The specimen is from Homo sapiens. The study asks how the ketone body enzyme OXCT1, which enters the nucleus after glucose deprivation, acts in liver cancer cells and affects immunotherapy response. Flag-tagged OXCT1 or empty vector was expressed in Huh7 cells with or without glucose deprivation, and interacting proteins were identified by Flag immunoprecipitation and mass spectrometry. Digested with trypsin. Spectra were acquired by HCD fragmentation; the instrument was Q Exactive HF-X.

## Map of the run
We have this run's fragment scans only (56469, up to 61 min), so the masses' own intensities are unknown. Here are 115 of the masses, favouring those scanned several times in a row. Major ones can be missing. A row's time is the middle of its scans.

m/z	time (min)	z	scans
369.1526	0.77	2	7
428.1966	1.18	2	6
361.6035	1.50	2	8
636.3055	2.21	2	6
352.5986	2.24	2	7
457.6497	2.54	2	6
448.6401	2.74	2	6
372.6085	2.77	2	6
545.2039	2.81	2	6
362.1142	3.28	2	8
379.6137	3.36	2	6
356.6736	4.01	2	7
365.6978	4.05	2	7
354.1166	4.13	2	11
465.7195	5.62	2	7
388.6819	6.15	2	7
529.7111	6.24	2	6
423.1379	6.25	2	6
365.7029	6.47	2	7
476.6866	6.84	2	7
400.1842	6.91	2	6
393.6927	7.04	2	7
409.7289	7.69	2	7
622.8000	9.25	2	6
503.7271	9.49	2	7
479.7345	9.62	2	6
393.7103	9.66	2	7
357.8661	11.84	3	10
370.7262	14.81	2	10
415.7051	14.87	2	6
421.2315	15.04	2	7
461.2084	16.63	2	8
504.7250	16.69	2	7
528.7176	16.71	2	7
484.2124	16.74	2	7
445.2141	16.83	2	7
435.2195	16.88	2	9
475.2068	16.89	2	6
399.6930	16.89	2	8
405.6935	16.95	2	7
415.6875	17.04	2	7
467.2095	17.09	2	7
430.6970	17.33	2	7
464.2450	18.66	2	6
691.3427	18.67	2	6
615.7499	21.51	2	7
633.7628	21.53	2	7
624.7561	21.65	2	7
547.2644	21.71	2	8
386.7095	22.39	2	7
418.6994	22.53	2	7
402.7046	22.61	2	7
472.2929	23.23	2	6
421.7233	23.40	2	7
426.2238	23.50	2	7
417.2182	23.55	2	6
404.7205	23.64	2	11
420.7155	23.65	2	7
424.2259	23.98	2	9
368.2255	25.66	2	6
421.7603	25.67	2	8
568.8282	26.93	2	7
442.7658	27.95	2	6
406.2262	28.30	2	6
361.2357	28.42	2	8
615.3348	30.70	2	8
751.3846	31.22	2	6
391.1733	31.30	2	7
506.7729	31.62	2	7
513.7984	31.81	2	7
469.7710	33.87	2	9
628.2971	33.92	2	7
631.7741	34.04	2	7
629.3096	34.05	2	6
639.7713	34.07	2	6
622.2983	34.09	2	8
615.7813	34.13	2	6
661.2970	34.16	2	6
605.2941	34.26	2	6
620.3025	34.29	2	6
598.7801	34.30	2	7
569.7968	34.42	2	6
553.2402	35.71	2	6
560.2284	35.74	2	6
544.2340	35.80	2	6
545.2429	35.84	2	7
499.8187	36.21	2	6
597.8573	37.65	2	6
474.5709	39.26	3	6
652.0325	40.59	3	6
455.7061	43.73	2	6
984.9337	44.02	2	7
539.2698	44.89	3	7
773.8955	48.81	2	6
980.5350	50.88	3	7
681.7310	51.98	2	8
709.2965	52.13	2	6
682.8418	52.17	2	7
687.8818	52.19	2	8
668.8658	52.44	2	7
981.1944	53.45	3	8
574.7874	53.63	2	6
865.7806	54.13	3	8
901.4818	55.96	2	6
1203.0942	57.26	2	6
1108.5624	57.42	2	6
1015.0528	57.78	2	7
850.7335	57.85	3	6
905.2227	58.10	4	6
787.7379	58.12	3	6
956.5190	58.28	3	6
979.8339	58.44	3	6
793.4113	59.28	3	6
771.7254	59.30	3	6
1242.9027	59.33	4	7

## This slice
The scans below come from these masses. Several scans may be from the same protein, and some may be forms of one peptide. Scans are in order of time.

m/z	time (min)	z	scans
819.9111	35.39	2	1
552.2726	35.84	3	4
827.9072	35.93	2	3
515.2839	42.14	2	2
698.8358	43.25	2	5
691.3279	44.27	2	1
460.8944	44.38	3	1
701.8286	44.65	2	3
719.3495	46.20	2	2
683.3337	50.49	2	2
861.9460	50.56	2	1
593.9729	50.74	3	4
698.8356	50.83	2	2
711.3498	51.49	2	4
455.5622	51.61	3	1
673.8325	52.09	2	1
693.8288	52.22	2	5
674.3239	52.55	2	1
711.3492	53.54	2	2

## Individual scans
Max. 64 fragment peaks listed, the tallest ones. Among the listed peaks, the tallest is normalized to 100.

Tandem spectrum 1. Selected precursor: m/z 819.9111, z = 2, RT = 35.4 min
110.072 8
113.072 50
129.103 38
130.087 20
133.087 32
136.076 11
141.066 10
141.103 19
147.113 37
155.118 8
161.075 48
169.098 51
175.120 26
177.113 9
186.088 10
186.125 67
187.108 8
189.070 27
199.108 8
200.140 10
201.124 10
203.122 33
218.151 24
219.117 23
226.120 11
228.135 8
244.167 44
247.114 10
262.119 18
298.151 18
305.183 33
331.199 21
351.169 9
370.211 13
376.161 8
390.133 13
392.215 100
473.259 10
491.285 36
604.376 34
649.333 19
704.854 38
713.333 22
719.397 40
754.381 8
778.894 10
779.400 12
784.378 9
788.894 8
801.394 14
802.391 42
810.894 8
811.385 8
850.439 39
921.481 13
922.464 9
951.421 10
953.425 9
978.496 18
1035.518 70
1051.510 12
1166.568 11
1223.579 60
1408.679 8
Peak annotations:
147.113 → y1 +K
218.151 → y2 +A
305.183 → y3 +S
392.215 → y4 +S
491.285 → y5 +V
604.376 → y6 +L
719.397 → y7 +D
850.439 → y8 +M
921.481 → y9 +A
978.496 → y10 +G
1035.518 → y11 +G
1166.568 → y12 +M
1223.579 → y13 +G
704.854 → y14++ +K[Carbamidomethyl]
754.381 → y15++ +V
473.259 → b4
129.103 → y1-H2O
130.087 → y1-NH3
200.140 → y2-H2O
201.124 → y2-NH3
203.122 → a2
810.894 → p-H2O++
161.075 → GM-CO internal
169.098 → VS-H2O internal
186.088 → GGA internal
187.108 → VS internal
189.070 → GM internal
Putative peptide: MVK[Carbamidomethyl]GMGGAMDLVSSAK (favoured); alternatively [Carbamidomethyl]-MVKGMGGAMDLVSSAK (outside chance)
The doubt is over which residue is modified.
From: Succinyl-CoA:3-ketoacid coenzyme A transferase 1, mitochondrial (OXCT1, P55809), if the peptide is right

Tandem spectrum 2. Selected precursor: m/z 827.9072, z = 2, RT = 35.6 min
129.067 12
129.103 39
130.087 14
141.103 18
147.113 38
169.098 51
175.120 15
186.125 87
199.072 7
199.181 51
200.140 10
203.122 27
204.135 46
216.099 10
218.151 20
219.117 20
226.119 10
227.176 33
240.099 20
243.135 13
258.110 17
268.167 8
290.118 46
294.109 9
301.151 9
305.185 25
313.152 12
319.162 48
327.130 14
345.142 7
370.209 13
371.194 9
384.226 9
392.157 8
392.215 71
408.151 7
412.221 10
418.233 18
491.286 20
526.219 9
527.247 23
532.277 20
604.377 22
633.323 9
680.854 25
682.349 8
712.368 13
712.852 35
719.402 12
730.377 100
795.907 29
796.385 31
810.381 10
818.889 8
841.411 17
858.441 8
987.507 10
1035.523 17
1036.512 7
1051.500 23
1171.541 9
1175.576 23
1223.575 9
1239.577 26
Peak annotations:
147.113 → y1 +K
218.151 → y2 +A
305.185 → y3 +S
392.215 → y4 +S
491.286 → y5 +V
604.377 → y6 +L
719.402 → y7 +D
1035.523 → y11
1239.577 → y13 +GM[Oxidation]
712.852 → y14++ +K[Carbamidomethyl]
526.219 → b10++
129.103 → y1-H2O
130.087 → y1-NH3
200.140 → y2-H2O
1175.576 → y13-CH4SO
680.854 → y14-CH4SO++
203.122 → a2
795.907 → p-CH4SO++
Putative peptide: MVK[Carbamidomethyl]GM[Oxidation]GGAMDLVSSAK (favoured); alternatively MVK[Carbamidomethyl]GMGGAM[Oxidation]DLVSSAK (outside chance)
The doubt is over which residue is modified.
From: Succinyl-CoA:3-ketoacid coenzyme A transferase 1, mitochondrial (OXCT1, P55809), if the peptide is right

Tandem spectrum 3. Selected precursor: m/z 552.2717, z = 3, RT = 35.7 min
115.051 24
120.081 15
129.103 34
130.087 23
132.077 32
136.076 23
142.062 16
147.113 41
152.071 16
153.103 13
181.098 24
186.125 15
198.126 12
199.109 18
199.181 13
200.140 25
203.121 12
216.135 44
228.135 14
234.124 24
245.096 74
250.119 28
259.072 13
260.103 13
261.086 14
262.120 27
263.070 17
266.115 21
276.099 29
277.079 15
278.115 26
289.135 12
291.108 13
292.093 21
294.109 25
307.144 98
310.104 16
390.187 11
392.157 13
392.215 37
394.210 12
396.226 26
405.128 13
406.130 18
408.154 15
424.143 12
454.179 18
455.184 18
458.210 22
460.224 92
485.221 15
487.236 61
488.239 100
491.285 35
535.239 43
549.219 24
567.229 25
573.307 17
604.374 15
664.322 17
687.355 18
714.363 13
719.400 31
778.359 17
Peak annotations:
147.113 → y1 +K
392.215 → y4 +SSA
491.285 → y5 +V
604.374 → y6 +L
719.400 → y7 +D
129.103 → y1-H2O
130.087 → y1-NH3
200.140 → y2-H2O
460.224 → y9-H2O++
203.121 → a2
Putative peptide: MVK[Carbamidomethyl]GMGGAM[Oxidation]DLVSSAK (outside chance); alternatively MVK[Carbamidomethyl]GM[Oxidation]GGAMDLVSSAK (outside chance); alternatively [Carbamidomethyl]-MVKGM[Oxidation]GGAMDLVSSAK (outside chance)
The doubt is over which residue is modified.
From: Succinyl-CoA:3-ketoacid coenzyme A transferase 1, mitochondrial (OXCT1, P55809), if the peptide is right

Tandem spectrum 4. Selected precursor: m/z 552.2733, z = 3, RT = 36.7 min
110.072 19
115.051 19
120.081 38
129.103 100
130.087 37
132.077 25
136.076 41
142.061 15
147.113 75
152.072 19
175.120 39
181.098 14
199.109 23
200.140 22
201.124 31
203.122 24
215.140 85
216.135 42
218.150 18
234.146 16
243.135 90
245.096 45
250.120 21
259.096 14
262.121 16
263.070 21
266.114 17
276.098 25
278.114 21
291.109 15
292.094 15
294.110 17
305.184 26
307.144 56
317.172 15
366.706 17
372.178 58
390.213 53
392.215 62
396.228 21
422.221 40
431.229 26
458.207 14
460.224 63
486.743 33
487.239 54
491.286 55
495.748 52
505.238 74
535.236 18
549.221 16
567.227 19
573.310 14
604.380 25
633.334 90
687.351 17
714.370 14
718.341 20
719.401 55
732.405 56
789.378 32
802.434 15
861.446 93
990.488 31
Peak annotations:
147.113 → y1 +K
218.150 → y2 +A
305.184 → y3 +S
392.215 → y4 +S
491.286 → y5 +V
719.401 → y7 +DL
718.341 → b7
789.378 → b8 +A
129.103 → y1-H2O
130.087 → y1-NH3
200.140 → y2-H2O
201.124 → y2-NH3
802.434 → y8-CH4SO
Putative peptide: [Carbamidomethyl]-MVKGMGGAM[Oxidation]DLVSSAK (outside chance); alternatively MVK[Carbamidomethyl]GMGGAM[Oxidation]DLVSSAK (outside chance); alternatively MVKGM[Carbamidomethyl]GGAM[Oxidation]DLVSSAK (outside chance)
The doubt is over which residue is modified.
From: Succinyl-CoA:3-ketoacid coenzyme A transferase 1, mitochondrial (OXCT1, P55809), if the peptide is right

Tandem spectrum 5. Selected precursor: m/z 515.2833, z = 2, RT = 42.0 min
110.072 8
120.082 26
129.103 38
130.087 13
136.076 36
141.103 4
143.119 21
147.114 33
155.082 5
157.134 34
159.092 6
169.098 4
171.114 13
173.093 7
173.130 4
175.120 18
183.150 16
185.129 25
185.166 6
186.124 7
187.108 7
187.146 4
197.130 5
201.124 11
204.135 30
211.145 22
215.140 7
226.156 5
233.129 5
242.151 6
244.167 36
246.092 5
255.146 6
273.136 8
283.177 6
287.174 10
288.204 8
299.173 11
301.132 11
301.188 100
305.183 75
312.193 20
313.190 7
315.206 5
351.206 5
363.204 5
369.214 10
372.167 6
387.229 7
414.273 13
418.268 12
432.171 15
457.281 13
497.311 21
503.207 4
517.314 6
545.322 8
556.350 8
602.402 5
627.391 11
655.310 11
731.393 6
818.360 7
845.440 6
Peak annotations:
147.114 → y1 +K
204.135 → y2 +G
301.188 → y3 +P
414.273 → y4 +I
731.393 → y6 +WM
845.440 → y7 +N
185.129 → b2 +LA
299.173 → b3 +N
129.103 → y1-H2O
130.087 → y1-NH3
186.124 → y2-H2O
187.108 → y2-NH3
283.177 → y3-H2O
157.134 → a2
372.167 → ANW internal
432.171 → NWM internal
503.207 → ANWM internal
159.092 → immonium W
Putative peptide: LANWMIPGK (secure)
From: Succinyl-CoA:3-ketoacid coenzyme A transferase 1, mitochondrial (OXCT1, P55809) (or a close relative)

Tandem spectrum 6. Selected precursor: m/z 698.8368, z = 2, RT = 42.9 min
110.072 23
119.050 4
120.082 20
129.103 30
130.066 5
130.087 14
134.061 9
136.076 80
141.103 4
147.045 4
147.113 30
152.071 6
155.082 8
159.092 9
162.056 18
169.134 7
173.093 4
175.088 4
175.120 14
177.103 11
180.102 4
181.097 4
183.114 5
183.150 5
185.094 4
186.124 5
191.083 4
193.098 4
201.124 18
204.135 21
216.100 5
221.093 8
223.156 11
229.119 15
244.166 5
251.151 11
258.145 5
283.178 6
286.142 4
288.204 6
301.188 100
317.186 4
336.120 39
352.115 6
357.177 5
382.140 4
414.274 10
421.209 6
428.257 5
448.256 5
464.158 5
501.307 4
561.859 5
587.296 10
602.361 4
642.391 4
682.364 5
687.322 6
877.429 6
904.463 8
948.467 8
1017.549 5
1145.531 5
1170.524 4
Against scan 5, the neutral mass is about 367.11 Da heavier. Recurring here: scan 5's y1, y2, y3 and y4.
Peak annotations:
147.113 → y1 +K
204.135 → y2 +G
301.188 → y3 +P
414.274 → y4 +I
877.429 → y7 +NW[Oxidation]M[Oxidation]
948.467 → y8 +A
221.093 → b2 +YG
336.120 → b3 +D
129.103 → y1-H2O
130.087 → y1-NH3
186.124 → y2-H2O
283.178 → y3-H2O
193.098 → a2
155.082 → PG internal
201.124 → DL-CO internal
229.119 → DL internal
286.142 → GDL internal
357.177 → GDLA internal
136.076 → immonium Y
159.092 → immonium W
Putative peptide: YGDLANW[Oxidation]M[Oxidation]IPGK (favoured)
From: Succinyl-CoA:3-ketoacid coenzyme A transferase 1, mitochondrial (OXCT1, P55809) (or a close relative), if the peptide is right

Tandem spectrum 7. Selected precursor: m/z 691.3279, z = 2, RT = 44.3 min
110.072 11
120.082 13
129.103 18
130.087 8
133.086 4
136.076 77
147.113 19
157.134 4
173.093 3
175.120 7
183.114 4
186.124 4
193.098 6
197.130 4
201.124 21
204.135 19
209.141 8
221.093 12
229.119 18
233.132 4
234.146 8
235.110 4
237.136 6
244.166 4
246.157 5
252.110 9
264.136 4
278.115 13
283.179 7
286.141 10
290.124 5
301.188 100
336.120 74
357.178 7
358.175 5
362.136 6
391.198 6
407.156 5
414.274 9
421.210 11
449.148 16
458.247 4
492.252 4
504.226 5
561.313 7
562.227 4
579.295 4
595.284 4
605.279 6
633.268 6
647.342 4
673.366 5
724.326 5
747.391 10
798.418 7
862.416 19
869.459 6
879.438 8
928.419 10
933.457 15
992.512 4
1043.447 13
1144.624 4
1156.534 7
Relative to scan 5, this peptide measures about 352.09 Da heavier. Shared peaks include that scan's y1, y2, y3 and y4.
Peak annotations:
147.113 → y1 +K
204.135 → y2 +G
301.188 → y3 +P
414.274 → y4 +I
561.313 → y5 +M[Oxidation]
747.391 → y6 +W
862.416 → y7 +N[Deamidated]
933.457 → y8 +A
221.093 → b2 +YG
336.120 → b3 +D
129.103 → y1-H2O
130.087 → y1-NH3
186.124 → y2-H2O
283.179 → y3-H2O
798.418 → y7-CH4SO
869.459 → y8-CH4SO
193.098 → a2
201.124 → DL-CO internal
229.119 → DL internal
286.141 → GDL internal
357.178 → GDLA internal
449.148 → N[Deamidated]WM[Oxidation] internal
136.076 → immonium Y
Putative peptide: YGDLAN[Deamidated]WM[Oxidation]IPGK (probable); alternatively YGDLAN[Deamidated]W[Oxidation]MIPGK (outside chance)
The doubt is over which residue is modified.
From: Succinyl-CoA:3-ketoacid coenzyme A transferase 1, mitochondrial (OXCT1, P55809) (or a close relative)

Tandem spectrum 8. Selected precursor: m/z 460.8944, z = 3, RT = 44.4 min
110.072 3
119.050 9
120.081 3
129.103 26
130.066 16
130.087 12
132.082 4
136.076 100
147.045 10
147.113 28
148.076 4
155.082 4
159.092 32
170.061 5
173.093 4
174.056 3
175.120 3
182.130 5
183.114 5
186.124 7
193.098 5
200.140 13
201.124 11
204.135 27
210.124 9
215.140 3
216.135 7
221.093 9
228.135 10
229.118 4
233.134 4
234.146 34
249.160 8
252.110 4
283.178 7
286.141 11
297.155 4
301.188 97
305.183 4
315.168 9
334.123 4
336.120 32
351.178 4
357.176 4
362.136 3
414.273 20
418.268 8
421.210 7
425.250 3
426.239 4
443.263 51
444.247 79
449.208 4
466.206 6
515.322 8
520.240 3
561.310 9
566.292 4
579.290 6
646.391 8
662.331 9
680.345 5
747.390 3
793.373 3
Relative to scan 7, the neutral mass is about 0.98 Da lighter. The peaks in common include that scan's b2, b3, y1, y2, y3, y4, y5 and y6.
Peak annotations:
147.113 → y1 +K
204.135 → y2 +G
301.188 → y3 +P
414.273 → y4 +I
561.310 → y5 +M[Oxidation]
747.390 → y6 +W
221.093 → b2 +YG
336.120 → b3 +D
449.208 → b4 +L
520.240 → b5 +A
129.103 → y1-H2O
130.087 → y1-NH3
186.124 → y2-H2O
283.178 → y3-H2O
193.098 → a2
421.210 → a4
155.082 → PG internal
201.124 → DL-CO internal
229.118 → DL internal
286.141 → GDL internal
334.123 → WM[Oxidation] internal
357.176 → GDLA internal
136.076 → immonium Y
159.092 → immonium W
Putative peptide: YGDLANWM[Oxidation]IPGK (secure)
From: Succinyl-CoA:3-ketoacid coenzyme A transferase 1, mitochondrial (OXCT1, P55809) (or a close relative)

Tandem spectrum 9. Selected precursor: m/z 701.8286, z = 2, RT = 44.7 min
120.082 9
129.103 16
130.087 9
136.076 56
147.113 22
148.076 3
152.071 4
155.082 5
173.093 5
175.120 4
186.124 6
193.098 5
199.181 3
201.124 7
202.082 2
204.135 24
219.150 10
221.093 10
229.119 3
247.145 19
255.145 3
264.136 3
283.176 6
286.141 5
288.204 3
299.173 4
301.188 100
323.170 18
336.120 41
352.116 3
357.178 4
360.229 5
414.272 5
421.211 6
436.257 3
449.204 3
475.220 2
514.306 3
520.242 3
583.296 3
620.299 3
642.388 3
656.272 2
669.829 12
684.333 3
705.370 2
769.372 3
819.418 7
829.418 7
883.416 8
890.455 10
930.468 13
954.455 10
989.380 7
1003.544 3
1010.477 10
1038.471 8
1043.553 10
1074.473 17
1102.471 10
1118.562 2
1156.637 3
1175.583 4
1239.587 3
Peak annotations: none made
Putative peptide: unassigned

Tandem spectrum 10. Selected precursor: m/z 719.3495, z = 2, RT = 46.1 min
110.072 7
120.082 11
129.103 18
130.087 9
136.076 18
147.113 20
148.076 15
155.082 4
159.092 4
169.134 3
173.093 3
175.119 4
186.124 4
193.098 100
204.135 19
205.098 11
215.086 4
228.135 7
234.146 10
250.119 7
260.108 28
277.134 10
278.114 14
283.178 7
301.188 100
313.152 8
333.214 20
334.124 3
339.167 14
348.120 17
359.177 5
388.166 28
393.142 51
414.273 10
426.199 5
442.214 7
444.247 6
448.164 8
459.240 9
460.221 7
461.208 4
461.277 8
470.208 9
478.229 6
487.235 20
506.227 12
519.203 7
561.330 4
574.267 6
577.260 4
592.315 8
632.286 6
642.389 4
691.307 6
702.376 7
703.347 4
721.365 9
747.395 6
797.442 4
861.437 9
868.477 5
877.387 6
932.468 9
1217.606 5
Compared with scan 8, this peptide measures about 57.02 Da heavier. Shared peaks include scan 8's y1, y2, y3, y4 and y6. Shifted by that mass: scan 8's b2 to 278.114, b3 to 393.142, b4 to 506.227, b5 to 577.260.
Peak annotations:
147.113 → y1 +K
204.135 → y2 +G
301.188 → y3 +P
414.273 → y4 +I
747.395 → y6 +WM[Oxidation]
861.437 → y7 +N
932.468 → y8 +A
1217.606 → y11 +GDL
278.114 → b2 +[Carbamidomethyl]-YG
393.142 → b3 +D
506.227 → b4 +L
577.260 → b5 +A
691.307 → b6 +N
877.387 → b7 +W
129.103 → y1-H2O
130.087 → y1-NH3
186.124 → y2-H2O
283.178 → y3-H2O
868.477 → y8-CH4SO
193.098 → a1
250.119 → a2
478.229 → a4
155.082 → PG internal
334.124 → WM[Oxidation] internal
448.164 → NWM[Oxidation] internal
519.203 → ANWM[Oxidation] internal
136.076 → immonium Y
159.092 → immonium W
Putative peptide: [Carbamidomethyl]-YGDLANWM[Oxidation]IPGK (favoured); alternatively [Carbamidomethyl]-YGDLANW[Oxidation]MIPGK (outside chance)
The doubt is over which residue is modified.
From: Succinyl-CoA:3-ketoacid coenzyme A transferase 1, mitochondrial (OXCT1, P55809) (or a close relative)

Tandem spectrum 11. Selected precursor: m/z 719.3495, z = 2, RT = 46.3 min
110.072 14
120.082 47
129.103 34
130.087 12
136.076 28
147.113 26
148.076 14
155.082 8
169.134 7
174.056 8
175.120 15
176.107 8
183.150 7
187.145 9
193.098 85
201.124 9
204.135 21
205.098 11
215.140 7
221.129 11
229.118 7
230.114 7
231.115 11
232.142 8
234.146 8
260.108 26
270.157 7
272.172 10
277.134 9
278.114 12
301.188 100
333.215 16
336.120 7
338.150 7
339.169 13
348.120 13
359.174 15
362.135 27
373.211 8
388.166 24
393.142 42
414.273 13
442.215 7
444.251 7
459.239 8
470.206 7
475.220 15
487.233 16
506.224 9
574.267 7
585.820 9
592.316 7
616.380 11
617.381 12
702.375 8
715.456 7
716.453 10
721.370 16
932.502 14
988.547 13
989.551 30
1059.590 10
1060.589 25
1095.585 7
Against scan 8, this peptide measures about 57.02 Da heavier. Recurring here: scan 8's y1, y2, y3 and y4. Moved by the same mass: scan 8's b2 to 278.114, b3 to 393.142, b4 to 506.224.
Peak annotations:
147.113 → y1 +K
204.135 → y2 +G
301.188 → y3 +P
414.273 → y4 +I
278.114 → b2 +[Carbamidomethyl]-YG
393.142 → b3 +D
506.224 → b4 +L
129.103 → y1-H2O
130.087 → y1-NH3
193.098 → a1
136.076 → immonium Y
Putative peptide: [Carbamidomethyl]-YGDLANWM[Oxidation]IPGK (uncertain); alternatively [Carbamidomethyl]-YGDLANW[Oxidation]MIPGK (outside chance)
The doubt is over which residue is modified.
From: Succinyl-CoA:3-ketoacid coenzyme A transferase 1, mitochondrial (OXCT1, P55809) (or a close relative), if the peptide is right

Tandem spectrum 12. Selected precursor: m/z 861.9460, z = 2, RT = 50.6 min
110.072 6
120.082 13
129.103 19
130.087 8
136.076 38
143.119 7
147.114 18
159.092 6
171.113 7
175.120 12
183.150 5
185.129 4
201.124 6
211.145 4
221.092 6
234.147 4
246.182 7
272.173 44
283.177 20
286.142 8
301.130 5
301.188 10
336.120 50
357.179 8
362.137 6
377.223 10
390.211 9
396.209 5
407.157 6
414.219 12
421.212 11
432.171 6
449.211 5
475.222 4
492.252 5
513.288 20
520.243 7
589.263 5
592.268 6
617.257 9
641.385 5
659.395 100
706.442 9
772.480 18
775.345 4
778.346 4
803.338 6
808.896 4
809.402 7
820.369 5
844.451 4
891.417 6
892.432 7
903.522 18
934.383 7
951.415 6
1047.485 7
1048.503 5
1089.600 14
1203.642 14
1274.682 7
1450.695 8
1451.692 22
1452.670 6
Compared with scan 8, the neutral mass is about 342.22 Da heavier. The peaks in common include scan 8's b2, b3, b5 and y1. Shifted by that mass: scan 8's y5 to 903.522 (y8 here), y6 to 1089.600 (y9 here).
Peak annotations:
147.114 → y1 +K
246.182 → y2 +V
377.223 → y3 +M
659.395 → y6 +PGK
772.480 → y7 +I
903.522 → y8 +M
1089.600 → y9 +W
1203.642 → y10 +N
1274.682 → y11 +A
221.092 → b2 +YG
336.120 → b3 +D
520.243 → b5 +LA
820.369 → b7 +NW
951.415 → b8 +M
129.103 → y1-H2O
130.087 → y1-NH3
617.257 → b6-NH3
803.338 → b7-NH3
934.383 → b8-NH3
492.252 → a5
183.150 → IP-CO internal
185.129 → LA internal
211.145 → IP internal
283.177 → PGK internal
286.142 → GDL internal
301.130 → NW internal
357.179 → GDLA internal
414.219 → PGKM internal
432.171 → NWM internal
513.288 → PGKMV internal
136.076 → immonium Y
159.092 → immonium W
Putative peptide: YGDLANWMIPGKMVK (secure)
From: Succinyl-CoA:3-ketoacid coenzyme A transferase 1, mitochondrial (OXCT1, P55809)

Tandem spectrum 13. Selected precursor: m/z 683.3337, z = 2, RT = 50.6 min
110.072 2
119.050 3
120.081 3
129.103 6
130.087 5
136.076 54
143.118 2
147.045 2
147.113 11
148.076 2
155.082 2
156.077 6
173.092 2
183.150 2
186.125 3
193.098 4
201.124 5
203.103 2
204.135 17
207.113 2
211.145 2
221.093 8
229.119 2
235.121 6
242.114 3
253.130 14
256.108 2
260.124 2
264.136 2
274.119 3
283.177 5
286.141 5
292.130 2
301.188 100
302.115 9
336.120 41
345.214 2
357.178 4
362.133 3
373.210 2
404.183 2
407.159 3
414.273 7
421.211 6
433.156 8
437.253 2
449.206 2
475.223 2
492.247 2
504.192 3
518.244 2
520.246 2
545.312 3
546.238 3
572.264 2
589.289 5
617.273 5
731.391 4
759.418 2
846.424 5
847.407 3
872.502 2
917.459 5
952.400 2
Relative to scan 7, the neutral mass is about 15.99 Da lighter. The peaks in common include scan 7's b2, b3, y1, y2, y3 and y4. Shifted by that mass: that scan's y5 to 545.312, y6 to 731.391, y7 to 846.424, y8 to 917.459.
Peak annotations:
147.113 → y1 +K
204.135 → y2 +G
301.188 → y3 +P
414.273 → y4 +I
545.312 → y5 +M
731.391 → y6 +W
846.424 → y7 +N[Deamidated]
917.459 → y8 +A
221.093 → b2 +YG
336.120 → b3 +D
449.206 → b4 +L
520.246 → b5 +A
952.400 → b8 +N[Deamidated]WM
129.103 → y1-H2O
130.087 → y1-NH3
186.125 → y2-H2O
283.177 → y3-H2O
193.098 → a2
421.211 → a4
492.247 → a5
155.082 → PG internal
183.150 → IP-CO internal
201.124 → DL-CO internal
211.145 → IP internal
229.119 → DL internal
274.119 → N[Deamidated]W-CO internal
286.141 → GDL internal
302.115 → N[Deamidated]W internal
357.178 → GDLA internal
433.156 → N[Deamidated]WM internal
504.192 → AN[Deamidated]WM internal
546.238 → N[Deamidated]WMI internal
136.076 → immonium Y
Putative peptide: YGDLAN[Deamidated]WMIPGK (secure)
From: Succinyl-CoA:3-ketoacid coenzyme A transferase 1, mitochondrial (OXCT1, P55809) (or a close relative)

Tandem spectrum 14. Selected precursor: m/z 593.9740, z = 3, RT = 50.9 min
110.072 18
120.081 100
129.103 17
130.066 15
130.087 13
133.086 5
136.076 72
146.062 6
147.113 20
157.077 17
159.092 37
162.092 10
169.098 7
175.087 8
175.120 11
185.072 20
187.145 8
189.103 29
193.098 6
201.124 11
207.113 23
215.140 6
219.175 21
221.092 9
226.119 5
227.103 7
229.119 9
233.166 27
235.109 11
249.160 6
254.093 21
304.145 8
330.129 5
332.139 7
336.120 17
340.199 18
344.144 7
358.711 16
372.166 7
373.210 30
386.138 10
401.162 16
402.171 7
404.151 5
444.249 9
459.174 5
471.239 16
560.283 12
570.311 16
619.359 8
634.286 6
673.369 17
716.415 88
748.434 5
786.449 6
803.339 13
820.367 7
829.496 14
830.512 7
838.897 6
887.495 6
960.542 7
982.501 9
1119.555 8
Compared with scan 12, the neutral mass is about 57.02 Da heavier. The peaks in common include scan 12's b2, b3, b7 and y1. Shifted by that mass: scan 12's y6 to 716.415, y7 to 829.496, y8 to 960.542.
Peak annotations:
147.113 → y1 +K
619.359 → y5
716.415 → y6 +P
358.711 → y6++
829.496 → y7 +I
960.542 → y8 +M
221.092 → b2 +YG
336.120 → b3 +D
634.286 → b6 +LAN
820.367 → b7 +W
129.103 → y1-H2O
130.087 → y1-NH3
803.339 → b7-NH3
193.098 → a2
340.199 → PGK[Carbamidomethyl] internal
372.166 → ANW internal
471.239 → PGK[Carbamidomethyl]M internal
570.311 → PGK[Carbamidomethyl]MV internal
136.076 → immonium Y
159.092 → immonium W
Putative peptide: YGDLANWMIPGK[Carbamidomethyl]MVK (uncertain); alternatively YGDLANWMIPGKM[Carbamidomethyl]VK (outside chance)
The doubt is over which residue is modified.
From: Succinyl-CoA:3-ketoacid coenzyme A transferase 1, mitochondrial (OXCT1, P55809), if the peptide is right

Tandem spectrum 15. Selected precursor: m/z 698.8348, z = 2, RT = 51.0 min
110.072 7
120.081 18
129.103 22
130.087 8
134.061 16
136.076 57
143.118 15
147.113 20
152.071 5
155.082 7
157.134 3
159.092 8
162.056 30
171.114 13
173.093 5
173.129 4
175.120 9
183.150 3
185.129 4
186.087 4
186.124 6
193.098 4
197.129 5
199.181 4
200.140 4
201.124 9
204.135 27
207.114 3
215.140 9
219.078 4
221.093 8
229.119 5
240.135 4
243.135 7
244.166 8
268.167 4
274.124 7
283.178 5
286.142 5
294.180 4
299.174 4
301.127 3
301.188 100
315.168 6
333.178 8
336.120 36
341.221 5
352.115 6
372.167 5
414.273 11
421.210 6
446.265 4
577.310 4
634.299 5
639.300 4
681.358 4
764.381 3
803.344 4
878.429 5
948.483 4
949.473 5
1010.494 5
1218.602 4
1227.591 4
Against scan 8, this peptide measures about 15.99 Da heavier. The peaks in common include scan 8's b2, b3, y1, y2, y3 and y4.
Peak annotations:
147.113 → y1 +K
204.135 → y2 +G
301.188 → y3 +P
414.273 → y4 +I
221.093 → b2 +YG
336.120 → b3 +D
129.103 → y1-H2O
130.087 → y1-NH3
186.124 → y2-H2O
283.178 → y3-H2O
803.344 → b7-NH3
193.098 → a2
155.082 → PG internal
157.134 → LA-CO internal
185.129 → LA internal
186.087 → AN internal
201.124 → DL-CO internal
229.119 → DL internal
268.167 → IPG internal
286.142 → GDL internal
299.174 → LAN internal
372.167 → ANW internal
136.076 → immonium Y
159.092 → immonium W
Putative peptide: YGDLANWM[Dioxidation]IPGK (probable); alternatively YGDLANW[Dioxidation]MIPGK (outside chance)
The doubt is over which residue is modified.
From: Succinyl-CoA:3-ketoacid coenzyme A transferase 1, mitochondrial (OXCT1, P55809) (or a close relative)

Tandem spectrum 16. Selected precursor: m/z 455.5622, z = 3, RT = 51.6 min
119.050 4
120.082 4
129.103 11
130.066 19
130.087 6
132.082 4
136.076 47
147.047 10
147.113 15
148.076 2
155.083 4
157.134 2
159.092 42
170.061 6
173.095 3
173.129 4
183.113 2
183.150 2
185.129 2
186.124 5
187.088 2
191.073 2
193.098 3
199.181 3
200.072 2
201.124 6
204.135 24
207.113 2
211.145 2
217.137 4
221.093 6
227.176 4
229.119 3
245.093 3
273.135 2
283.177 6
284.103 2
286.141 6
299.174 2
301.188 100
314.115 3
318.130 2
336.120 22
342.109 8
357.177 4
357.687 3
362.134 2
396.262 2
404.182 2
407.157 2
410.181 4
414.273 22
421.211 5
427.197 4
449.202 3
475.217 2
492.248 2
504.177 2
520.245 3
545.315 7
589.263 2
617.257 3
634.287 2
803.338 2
Relative to scan 13, this peptide measures about 0.99 Da lighter. The peaks in common include that scan's b3, b4, b5, y1, y2, y3, y4 and y5.
Peak annotations:
147.113 → y1 +K
204.135 → y2 +G
301.188 → y3 +P
414.273 → y4 +I
545.315 → y5 +M
221.093 → b2 +YG
336.120 → b3 +D
449.202 → b4 +L
520.245 → b5 +A
634.287 → b6 +N
129.103 → y1-H2O
130.087 → y1-NH3
186.124 → y2-H2O
283.177 → y3-H2O
396.262 → y4-H2O
357.687 → y6-NH3++
617.257 → b6-NH3
803.338 → b7-NH3
193.098 → a2
421.211 → a4
492.248 → a5
155.083 → PG internal
157.134 → LA-CO internal
183.150 → IP-CO internal
185.129 → LA internal
201.124 → DL-CO internal
211.145 → IP internal
229.119 → DL internal
286.141 → GDL internal
299.174 → LAN internal
318.130 → WM internal
357.177 → GDLA internal
136.076 → immonium Y
159.092 → immonium W
Putative peptide: YGDLANWMIPGK (secure)
From: Succinyl-CoA:3-ketoacid coenzyme A transferase 1, mitochondrial (OXCT1, P55809) (or a close relative)

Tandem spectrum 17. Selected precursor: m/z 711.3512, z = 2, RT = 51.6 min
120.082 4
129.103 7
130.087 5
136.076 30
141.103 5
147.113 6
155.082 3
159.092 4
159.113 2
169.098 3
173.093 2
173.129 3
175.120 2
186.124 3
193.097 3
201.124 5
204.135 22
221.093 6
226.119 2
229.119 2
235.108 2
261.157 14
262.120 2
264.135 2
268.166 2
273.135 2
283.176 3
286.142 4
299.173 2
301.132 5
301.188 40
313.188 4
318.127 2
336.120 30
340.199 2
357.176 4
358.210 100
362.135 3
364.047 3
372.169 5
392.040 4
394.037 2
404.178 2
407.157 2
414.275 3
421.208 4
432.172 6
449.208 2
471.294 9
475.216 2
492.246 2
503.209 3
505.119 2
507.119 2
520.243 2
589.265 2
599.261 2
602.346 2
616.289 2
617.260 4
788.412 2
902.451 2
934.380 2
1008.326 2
Peak annotations:
147.113 → y1 +K
204.135 → y2 +G
301.188 → y3 +P
414.275 → y4 +I
788.412 → y6 +WM[Carbamidomethyl]
902.451 → y7 +N
221.093 → b2 +YG
336.120 → b3 +D
449.208 → b4 +L
520.243 → b5 +A
129.103 → y1-H2O
130.087 → y1-NH3
186.124 → y2-H2O
283.176 → y3-H2O
617.260 → b6-NH3
193.097 → a2
421.208 → a4
492.246 → a5
268.166 → IPG internal
286.142 → GDL internal
299.173 → LAN internal
357.176 → GDLA internal
372.169 → ANW internal
136.076 → immonium Y
159.092 → immonium W
Putative peptide: YGDLANWM[Carbamidomethyl]IPGK (outside chance); alternatively YGDLANWMIPGK[Carbamidomethyl] (outside chance)
The doubt is over which residue is modified.
From: Succinyl-CoA:3-ketoacid coenzyme A transferase 1, mitochondrial (OXCT1, P55809) (or a close relative), if the peptide is right

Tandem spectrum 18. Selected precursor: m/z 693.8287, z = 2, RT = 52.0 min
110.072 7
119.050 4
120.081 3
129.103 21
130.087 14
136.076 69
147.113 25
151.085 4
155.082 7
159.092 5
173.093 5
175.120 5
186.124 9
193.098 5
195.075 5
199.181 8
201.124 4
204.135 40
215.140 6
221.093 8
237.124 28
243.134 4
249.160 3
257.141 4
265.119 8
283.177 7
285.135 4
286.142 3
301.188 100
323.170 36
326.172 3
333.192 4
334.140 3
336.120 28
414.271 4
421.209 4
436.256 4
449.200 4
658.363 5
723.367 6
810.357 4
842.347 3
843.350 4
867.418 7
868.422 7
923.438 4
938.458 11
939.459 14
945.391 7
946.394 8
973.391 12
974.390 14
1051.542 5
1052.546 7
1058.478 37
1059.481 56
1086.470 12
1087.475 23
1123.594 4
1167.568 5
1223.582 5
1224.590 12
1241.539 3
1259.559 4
Peak annotations: none made
Putative peptide: no reliable match

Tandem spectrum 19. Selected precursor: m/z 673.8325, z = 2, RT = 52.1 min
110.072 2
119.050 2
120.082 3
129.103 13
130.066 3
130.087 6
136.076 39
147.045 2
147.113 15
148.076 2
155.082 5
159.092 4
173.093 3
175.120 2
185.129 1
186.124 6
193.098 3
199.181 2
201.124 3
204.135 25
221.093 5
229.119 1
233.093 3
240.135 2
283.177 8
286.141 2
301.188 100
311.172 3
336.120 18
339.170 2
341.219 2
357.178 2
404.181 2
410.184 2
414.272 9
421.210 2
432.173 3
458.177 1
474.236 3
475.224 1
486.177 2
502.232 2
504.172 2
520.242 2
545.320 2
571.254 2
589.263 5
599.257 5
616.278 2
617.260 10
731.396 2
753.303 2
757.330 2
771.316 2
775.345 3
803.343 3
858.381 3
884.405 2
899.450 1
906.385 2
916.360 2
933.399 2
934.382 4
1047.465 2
Peak annotations: none made
Putative peptide: unknown

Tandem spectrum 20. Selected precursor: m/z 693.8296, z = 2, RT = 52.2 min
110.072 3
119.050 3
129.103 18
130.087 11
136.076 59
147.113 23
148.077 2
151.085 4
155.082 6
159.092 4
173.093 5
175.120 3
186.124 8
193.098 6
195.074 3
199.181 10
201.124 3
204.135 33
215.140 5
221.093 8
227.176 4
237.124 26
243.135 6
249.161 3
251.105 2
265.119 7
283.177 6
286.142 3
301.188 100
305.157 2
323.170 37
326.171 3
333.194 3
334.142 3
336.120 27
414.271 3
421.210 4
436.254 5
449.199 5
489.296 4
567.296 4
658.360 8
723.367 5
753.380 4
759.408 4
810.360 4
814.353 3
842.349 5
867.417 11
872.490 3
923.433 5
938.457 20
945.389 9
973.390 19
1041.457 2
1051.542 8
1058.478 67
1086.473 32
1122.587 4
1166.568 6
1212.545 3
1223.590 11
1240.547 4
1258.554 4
Peak annotations: none made
Putative peptide: no peptide assigned

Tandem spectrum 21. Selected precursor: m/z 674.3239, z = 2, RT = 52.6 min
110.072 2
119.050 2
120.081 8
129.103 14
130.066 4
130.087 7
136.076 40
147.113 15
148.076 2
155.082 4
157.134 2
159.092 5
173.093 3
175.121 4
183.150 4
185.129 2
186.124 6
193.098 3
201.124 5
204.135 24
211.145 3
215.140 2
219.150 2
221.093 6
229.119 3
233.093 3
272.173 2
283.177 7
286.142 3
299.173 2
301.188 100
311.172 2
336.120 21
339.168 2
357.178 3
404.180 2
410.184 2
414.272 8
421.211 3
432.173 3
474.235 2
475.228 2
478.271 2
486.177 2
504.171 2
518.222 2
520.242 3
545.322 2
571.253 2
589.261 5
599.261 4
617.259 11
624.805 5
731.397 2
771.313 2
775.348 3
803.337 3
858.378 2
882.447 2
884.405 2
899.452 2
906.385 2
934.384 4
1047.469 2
Against scan 16, the neutral mass is about 17.03 Da lighter. Recurring here: that scan's b2, b3, b5, y1, y2, y3 and y4. Shifted by that mass: scan 16's b6 to 617.259.
Peak annotations:
147.113 → y1 +K
204.135 → y2 +G
301.188 → y3 +P
414.272 → y4 +I
731.397 → y6 +WM
899.452 → y8 +AN[Ammonia-loss]
221.093 → b2 +YG
336.120 → b3 +D
520.242 → b5 +LA
617.259 → b6 +N[Ammonia-loss]
803.337 → b7 +W
934.384 → b8 +M
1047.469 → b9 +I
129.103 → y1-H2O
130.087 → y1-NH3
186.124 → y2-H2O
283.177 → y3-H2O
193.098 → a2
589.261 → a6
775.348 → a7
906.385 → a8
155.082 → PG internal
157.134 → LA-CO internal
183.150 → IP-CO internal
185.129 → LA internal
201.124 → DL-CO internal
211.145 → IP internal
229.119 → DL internal
286.142 → GDL internal
357.178 → GDLA internal
136.076 → immonium Y
159.092 → immonium W
Putative peptide: YGDLAN[Ammonia-loss]WMIPGK (favoured)
From: Succinyl-CoA:3-ketoacid coenzyme A transferase 1, mitochondrial (OXCT1, P55809) (or a close relative), if the peptide is right

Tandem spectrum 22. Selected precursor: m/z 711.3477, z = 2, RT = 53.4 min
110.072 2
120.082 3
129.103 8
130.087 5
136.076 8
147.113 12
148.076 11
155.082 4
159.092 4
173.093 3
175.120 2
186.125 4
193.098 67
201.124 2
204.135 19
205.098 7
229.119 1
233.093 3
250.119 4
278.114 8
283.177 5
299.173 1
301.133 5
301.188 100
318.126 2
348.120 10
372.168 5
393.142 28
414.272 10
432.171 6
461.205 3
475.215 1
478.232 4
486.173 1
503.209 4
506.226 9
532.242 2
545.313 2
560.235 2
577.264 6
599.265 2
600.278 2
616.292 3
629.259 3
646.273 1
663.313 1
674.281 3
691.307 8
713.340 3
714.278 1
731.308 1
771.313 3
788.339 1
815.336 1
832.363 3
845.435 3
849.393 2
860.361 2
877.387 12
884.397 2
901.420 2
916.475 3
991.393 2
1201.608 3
Relative to scan 16, the neutral mass is about 57.02 Da heavier. The peaks in common include that scan's y1, y2, y3, y4 and y5. Shifted by that mass: scan 16's b2 to 278.114, b3 to 393.142, b4 to 506.226, b5 to 577.264, b6 to 691.307.
Peak annotations:
147.113 → y1 +K
204.135 → y2 +G
301.188 → y3 +P
414.272 → y4 +I
545.313 → y5 +M
845.435 → y7 +NW
916.475 → y8 +A
1201.608 → y11 +GDL
278.114 → b2 +[Carbamidomethyl]-YG
393.142 → b3 +D
506.226 → b4 +L
577.264 → b5 +A
691.307 → b6 +N
877.387 → b7 +W
129.103 → y1-H2O
130.087 → y1-NH3
186.125 → y2-H2O
283.177 → y3-H2O
674.281 → b6-NH3
860.361 → b7-NH3
991.393 → b8-NH3
193.098 → a1
250.119 → a2
478.232 → a4
663.313 → a6
849.393 → a7
155.082 → PG internal
201.124 → DL-CO internal
229.119 → DL internal
299.173 → LAN internal
301.133 → NW internal
318.126 → WM internal
372.168 → ANW internal
432.171 → NWM internal
503.209 → ANWM internal
136.076 → immonium Y
159.092 → immonium W
Putative peptide: [Carbamidomethyl]-YGDLANWMIPGK (probable)
From: Succinyl-CoA:3-ketoacid coenzyme A transferase 1, mitochondrial (OXCT1, P55809) (or a close relative)

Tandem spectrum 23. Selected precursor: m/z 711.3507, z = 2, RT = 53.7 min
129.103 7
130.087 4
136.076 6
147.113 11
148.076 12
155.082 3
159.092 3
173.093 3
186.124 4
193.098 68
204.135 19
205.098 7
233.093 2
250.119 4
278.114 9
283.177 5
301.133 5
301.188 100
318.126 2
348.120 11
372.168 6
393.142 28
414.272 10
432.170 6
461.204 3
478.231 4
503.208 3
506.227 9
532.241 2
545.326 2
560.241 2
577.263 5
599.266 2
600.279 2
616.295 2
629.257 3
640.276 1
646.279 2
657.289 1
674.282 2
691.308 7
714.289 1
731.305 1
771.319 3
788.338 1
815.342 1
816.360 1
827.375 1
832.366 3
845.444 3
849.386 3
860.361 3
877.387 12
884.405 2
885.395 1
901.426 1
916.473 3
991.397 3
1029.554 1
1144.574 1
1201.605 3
Same precursor as scan 22 and at about the same time. Shared peaks include that scan's b7, y1, y2, y3, y4, y7, y8 and y11.
Peak annotations:
147.113 → y1 +K
204.135 → y2 +G
301.188 → y3 +P
414.272 → y4 +I
845.444 → y7 +NWM
916.473 → y8 +A
1029.554 → y9 +L
1201.605 → y11 +GD
278.114 → b2 +[Carbamidomethyl]-YG
393.142 → b3 +D
506.227 → b4 +L
577.263 → b5 +A
691.308 → b6 +N
877.387 → b7 +W
129.103 → y1-H2O
130.087 → y1-NH3
186.124 → y2-H2O
283.177 → y3-H2O
674.282 → b6-NH3
860.361 → b7-NH3
991.397 → b8-NH3
193.098 → a1
250.119 → a2
478.231 → a4
849.386 → a7
155.082 → PG internal
301.133 → NW internal
318.126 → WM internal
372.168 → ANW internal
432.170 → NWM internal
503.208 → ANWM internal
136.076 → immonium Y
159.092 → immonium W
Putative peptide: [Carbamidomethyl]-YGDLANWMIPGK (probable)
From: Succinyl-CoA:3-ketoacid coenzyme A transferase 1, mitochondrial (OXCT1, P55809) (or a close relative)

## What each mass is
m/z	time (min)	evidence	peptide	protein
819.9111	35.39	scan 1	MVK[Carbamidomethyl]GMGGAMDLVSSAK (uncertain)	OXCT1, if the peptide is right
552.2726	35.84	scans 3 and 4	[Carbamidomethyl]-MVKGMGGAM[Oxidation]DLVSSAK (only a guess)	OXCT1, if the peptide is right
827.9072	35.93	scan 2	MVK[Carbamidomethyl]GM[Oxidation]GGAMDLVSSAK (uncertain)	OXCT1, if the peptide is right
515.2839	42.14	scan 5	LANWMIPGK	OXCT1 (or a close relative)
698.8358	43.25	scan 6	YGDLANW[Oxidation]M[Oxidation]IPGK (uncertain)	OXCT1 (or a close relative), if the peptide is right
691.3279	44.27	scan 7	YGDLAN[Deamidated]WM[Oxidation]IPGK (site uncertain)	OXCT1 (or a close relative)
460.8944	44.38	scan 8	YGDLANWM[Oxidation]IPGK	OXCT1 (or a close relative)
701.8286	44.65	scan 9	not assigned	-
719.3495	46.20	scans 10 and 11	[Carbamidomethyl]-YGDLANWM[Oxidation]IPGK (site uncertain)	OXCT1 (or a close relative)
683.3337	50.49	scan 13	YGDLAN[Deamidated]WMIPGK	OXCT1 (or a close relative)
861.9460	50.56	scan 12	YGDLANWMIPGKMVK	OXCT1
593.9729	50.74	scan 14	YGDLANWMIPGK[Carbamidomethyl]MVK (uncertain)	OXCT1, if the peptide is right
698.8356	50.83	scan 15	YGDLANWM[Dioxidation]IPGK (site uncertain)	OXCT1 (or a close relative)
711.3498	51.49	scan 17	YGDLANWM[Carbamidomethyl]IPGK (only a guess)	OXCT1 (or a close relative), if the peptide is right
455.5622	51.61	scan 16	YGDLANWMIPGK	OXCT1 (or a close relative)
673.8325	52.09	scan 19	not assigned	-
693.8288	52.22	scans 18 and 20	not assigned	-
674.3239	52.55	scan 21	YGDLAN[Ammonia-loss]WMIPGK (uncertain)	OXCT1 (or a close relative), if the peptide is right
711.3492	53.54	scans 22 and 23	[Carbamidomethyl]-YGDLANWMIPGK	OXCT1 (or a close relative)

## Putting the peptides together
- Scans 5, 7, 8, 10, 12, 13, 15, 16, 22 and 23: 3 peptides of Succinyl-CoA:3-ketoacid coenzyme A transferase 1, mitochondrial (OXCT1, P55809). These scans cover residues 407-421 of its 520 residues. 2 of the peptides could also come from a close relative. Scans 1, 2, 3, 4, 6, 11, 14, 17 and 21 may belong here too.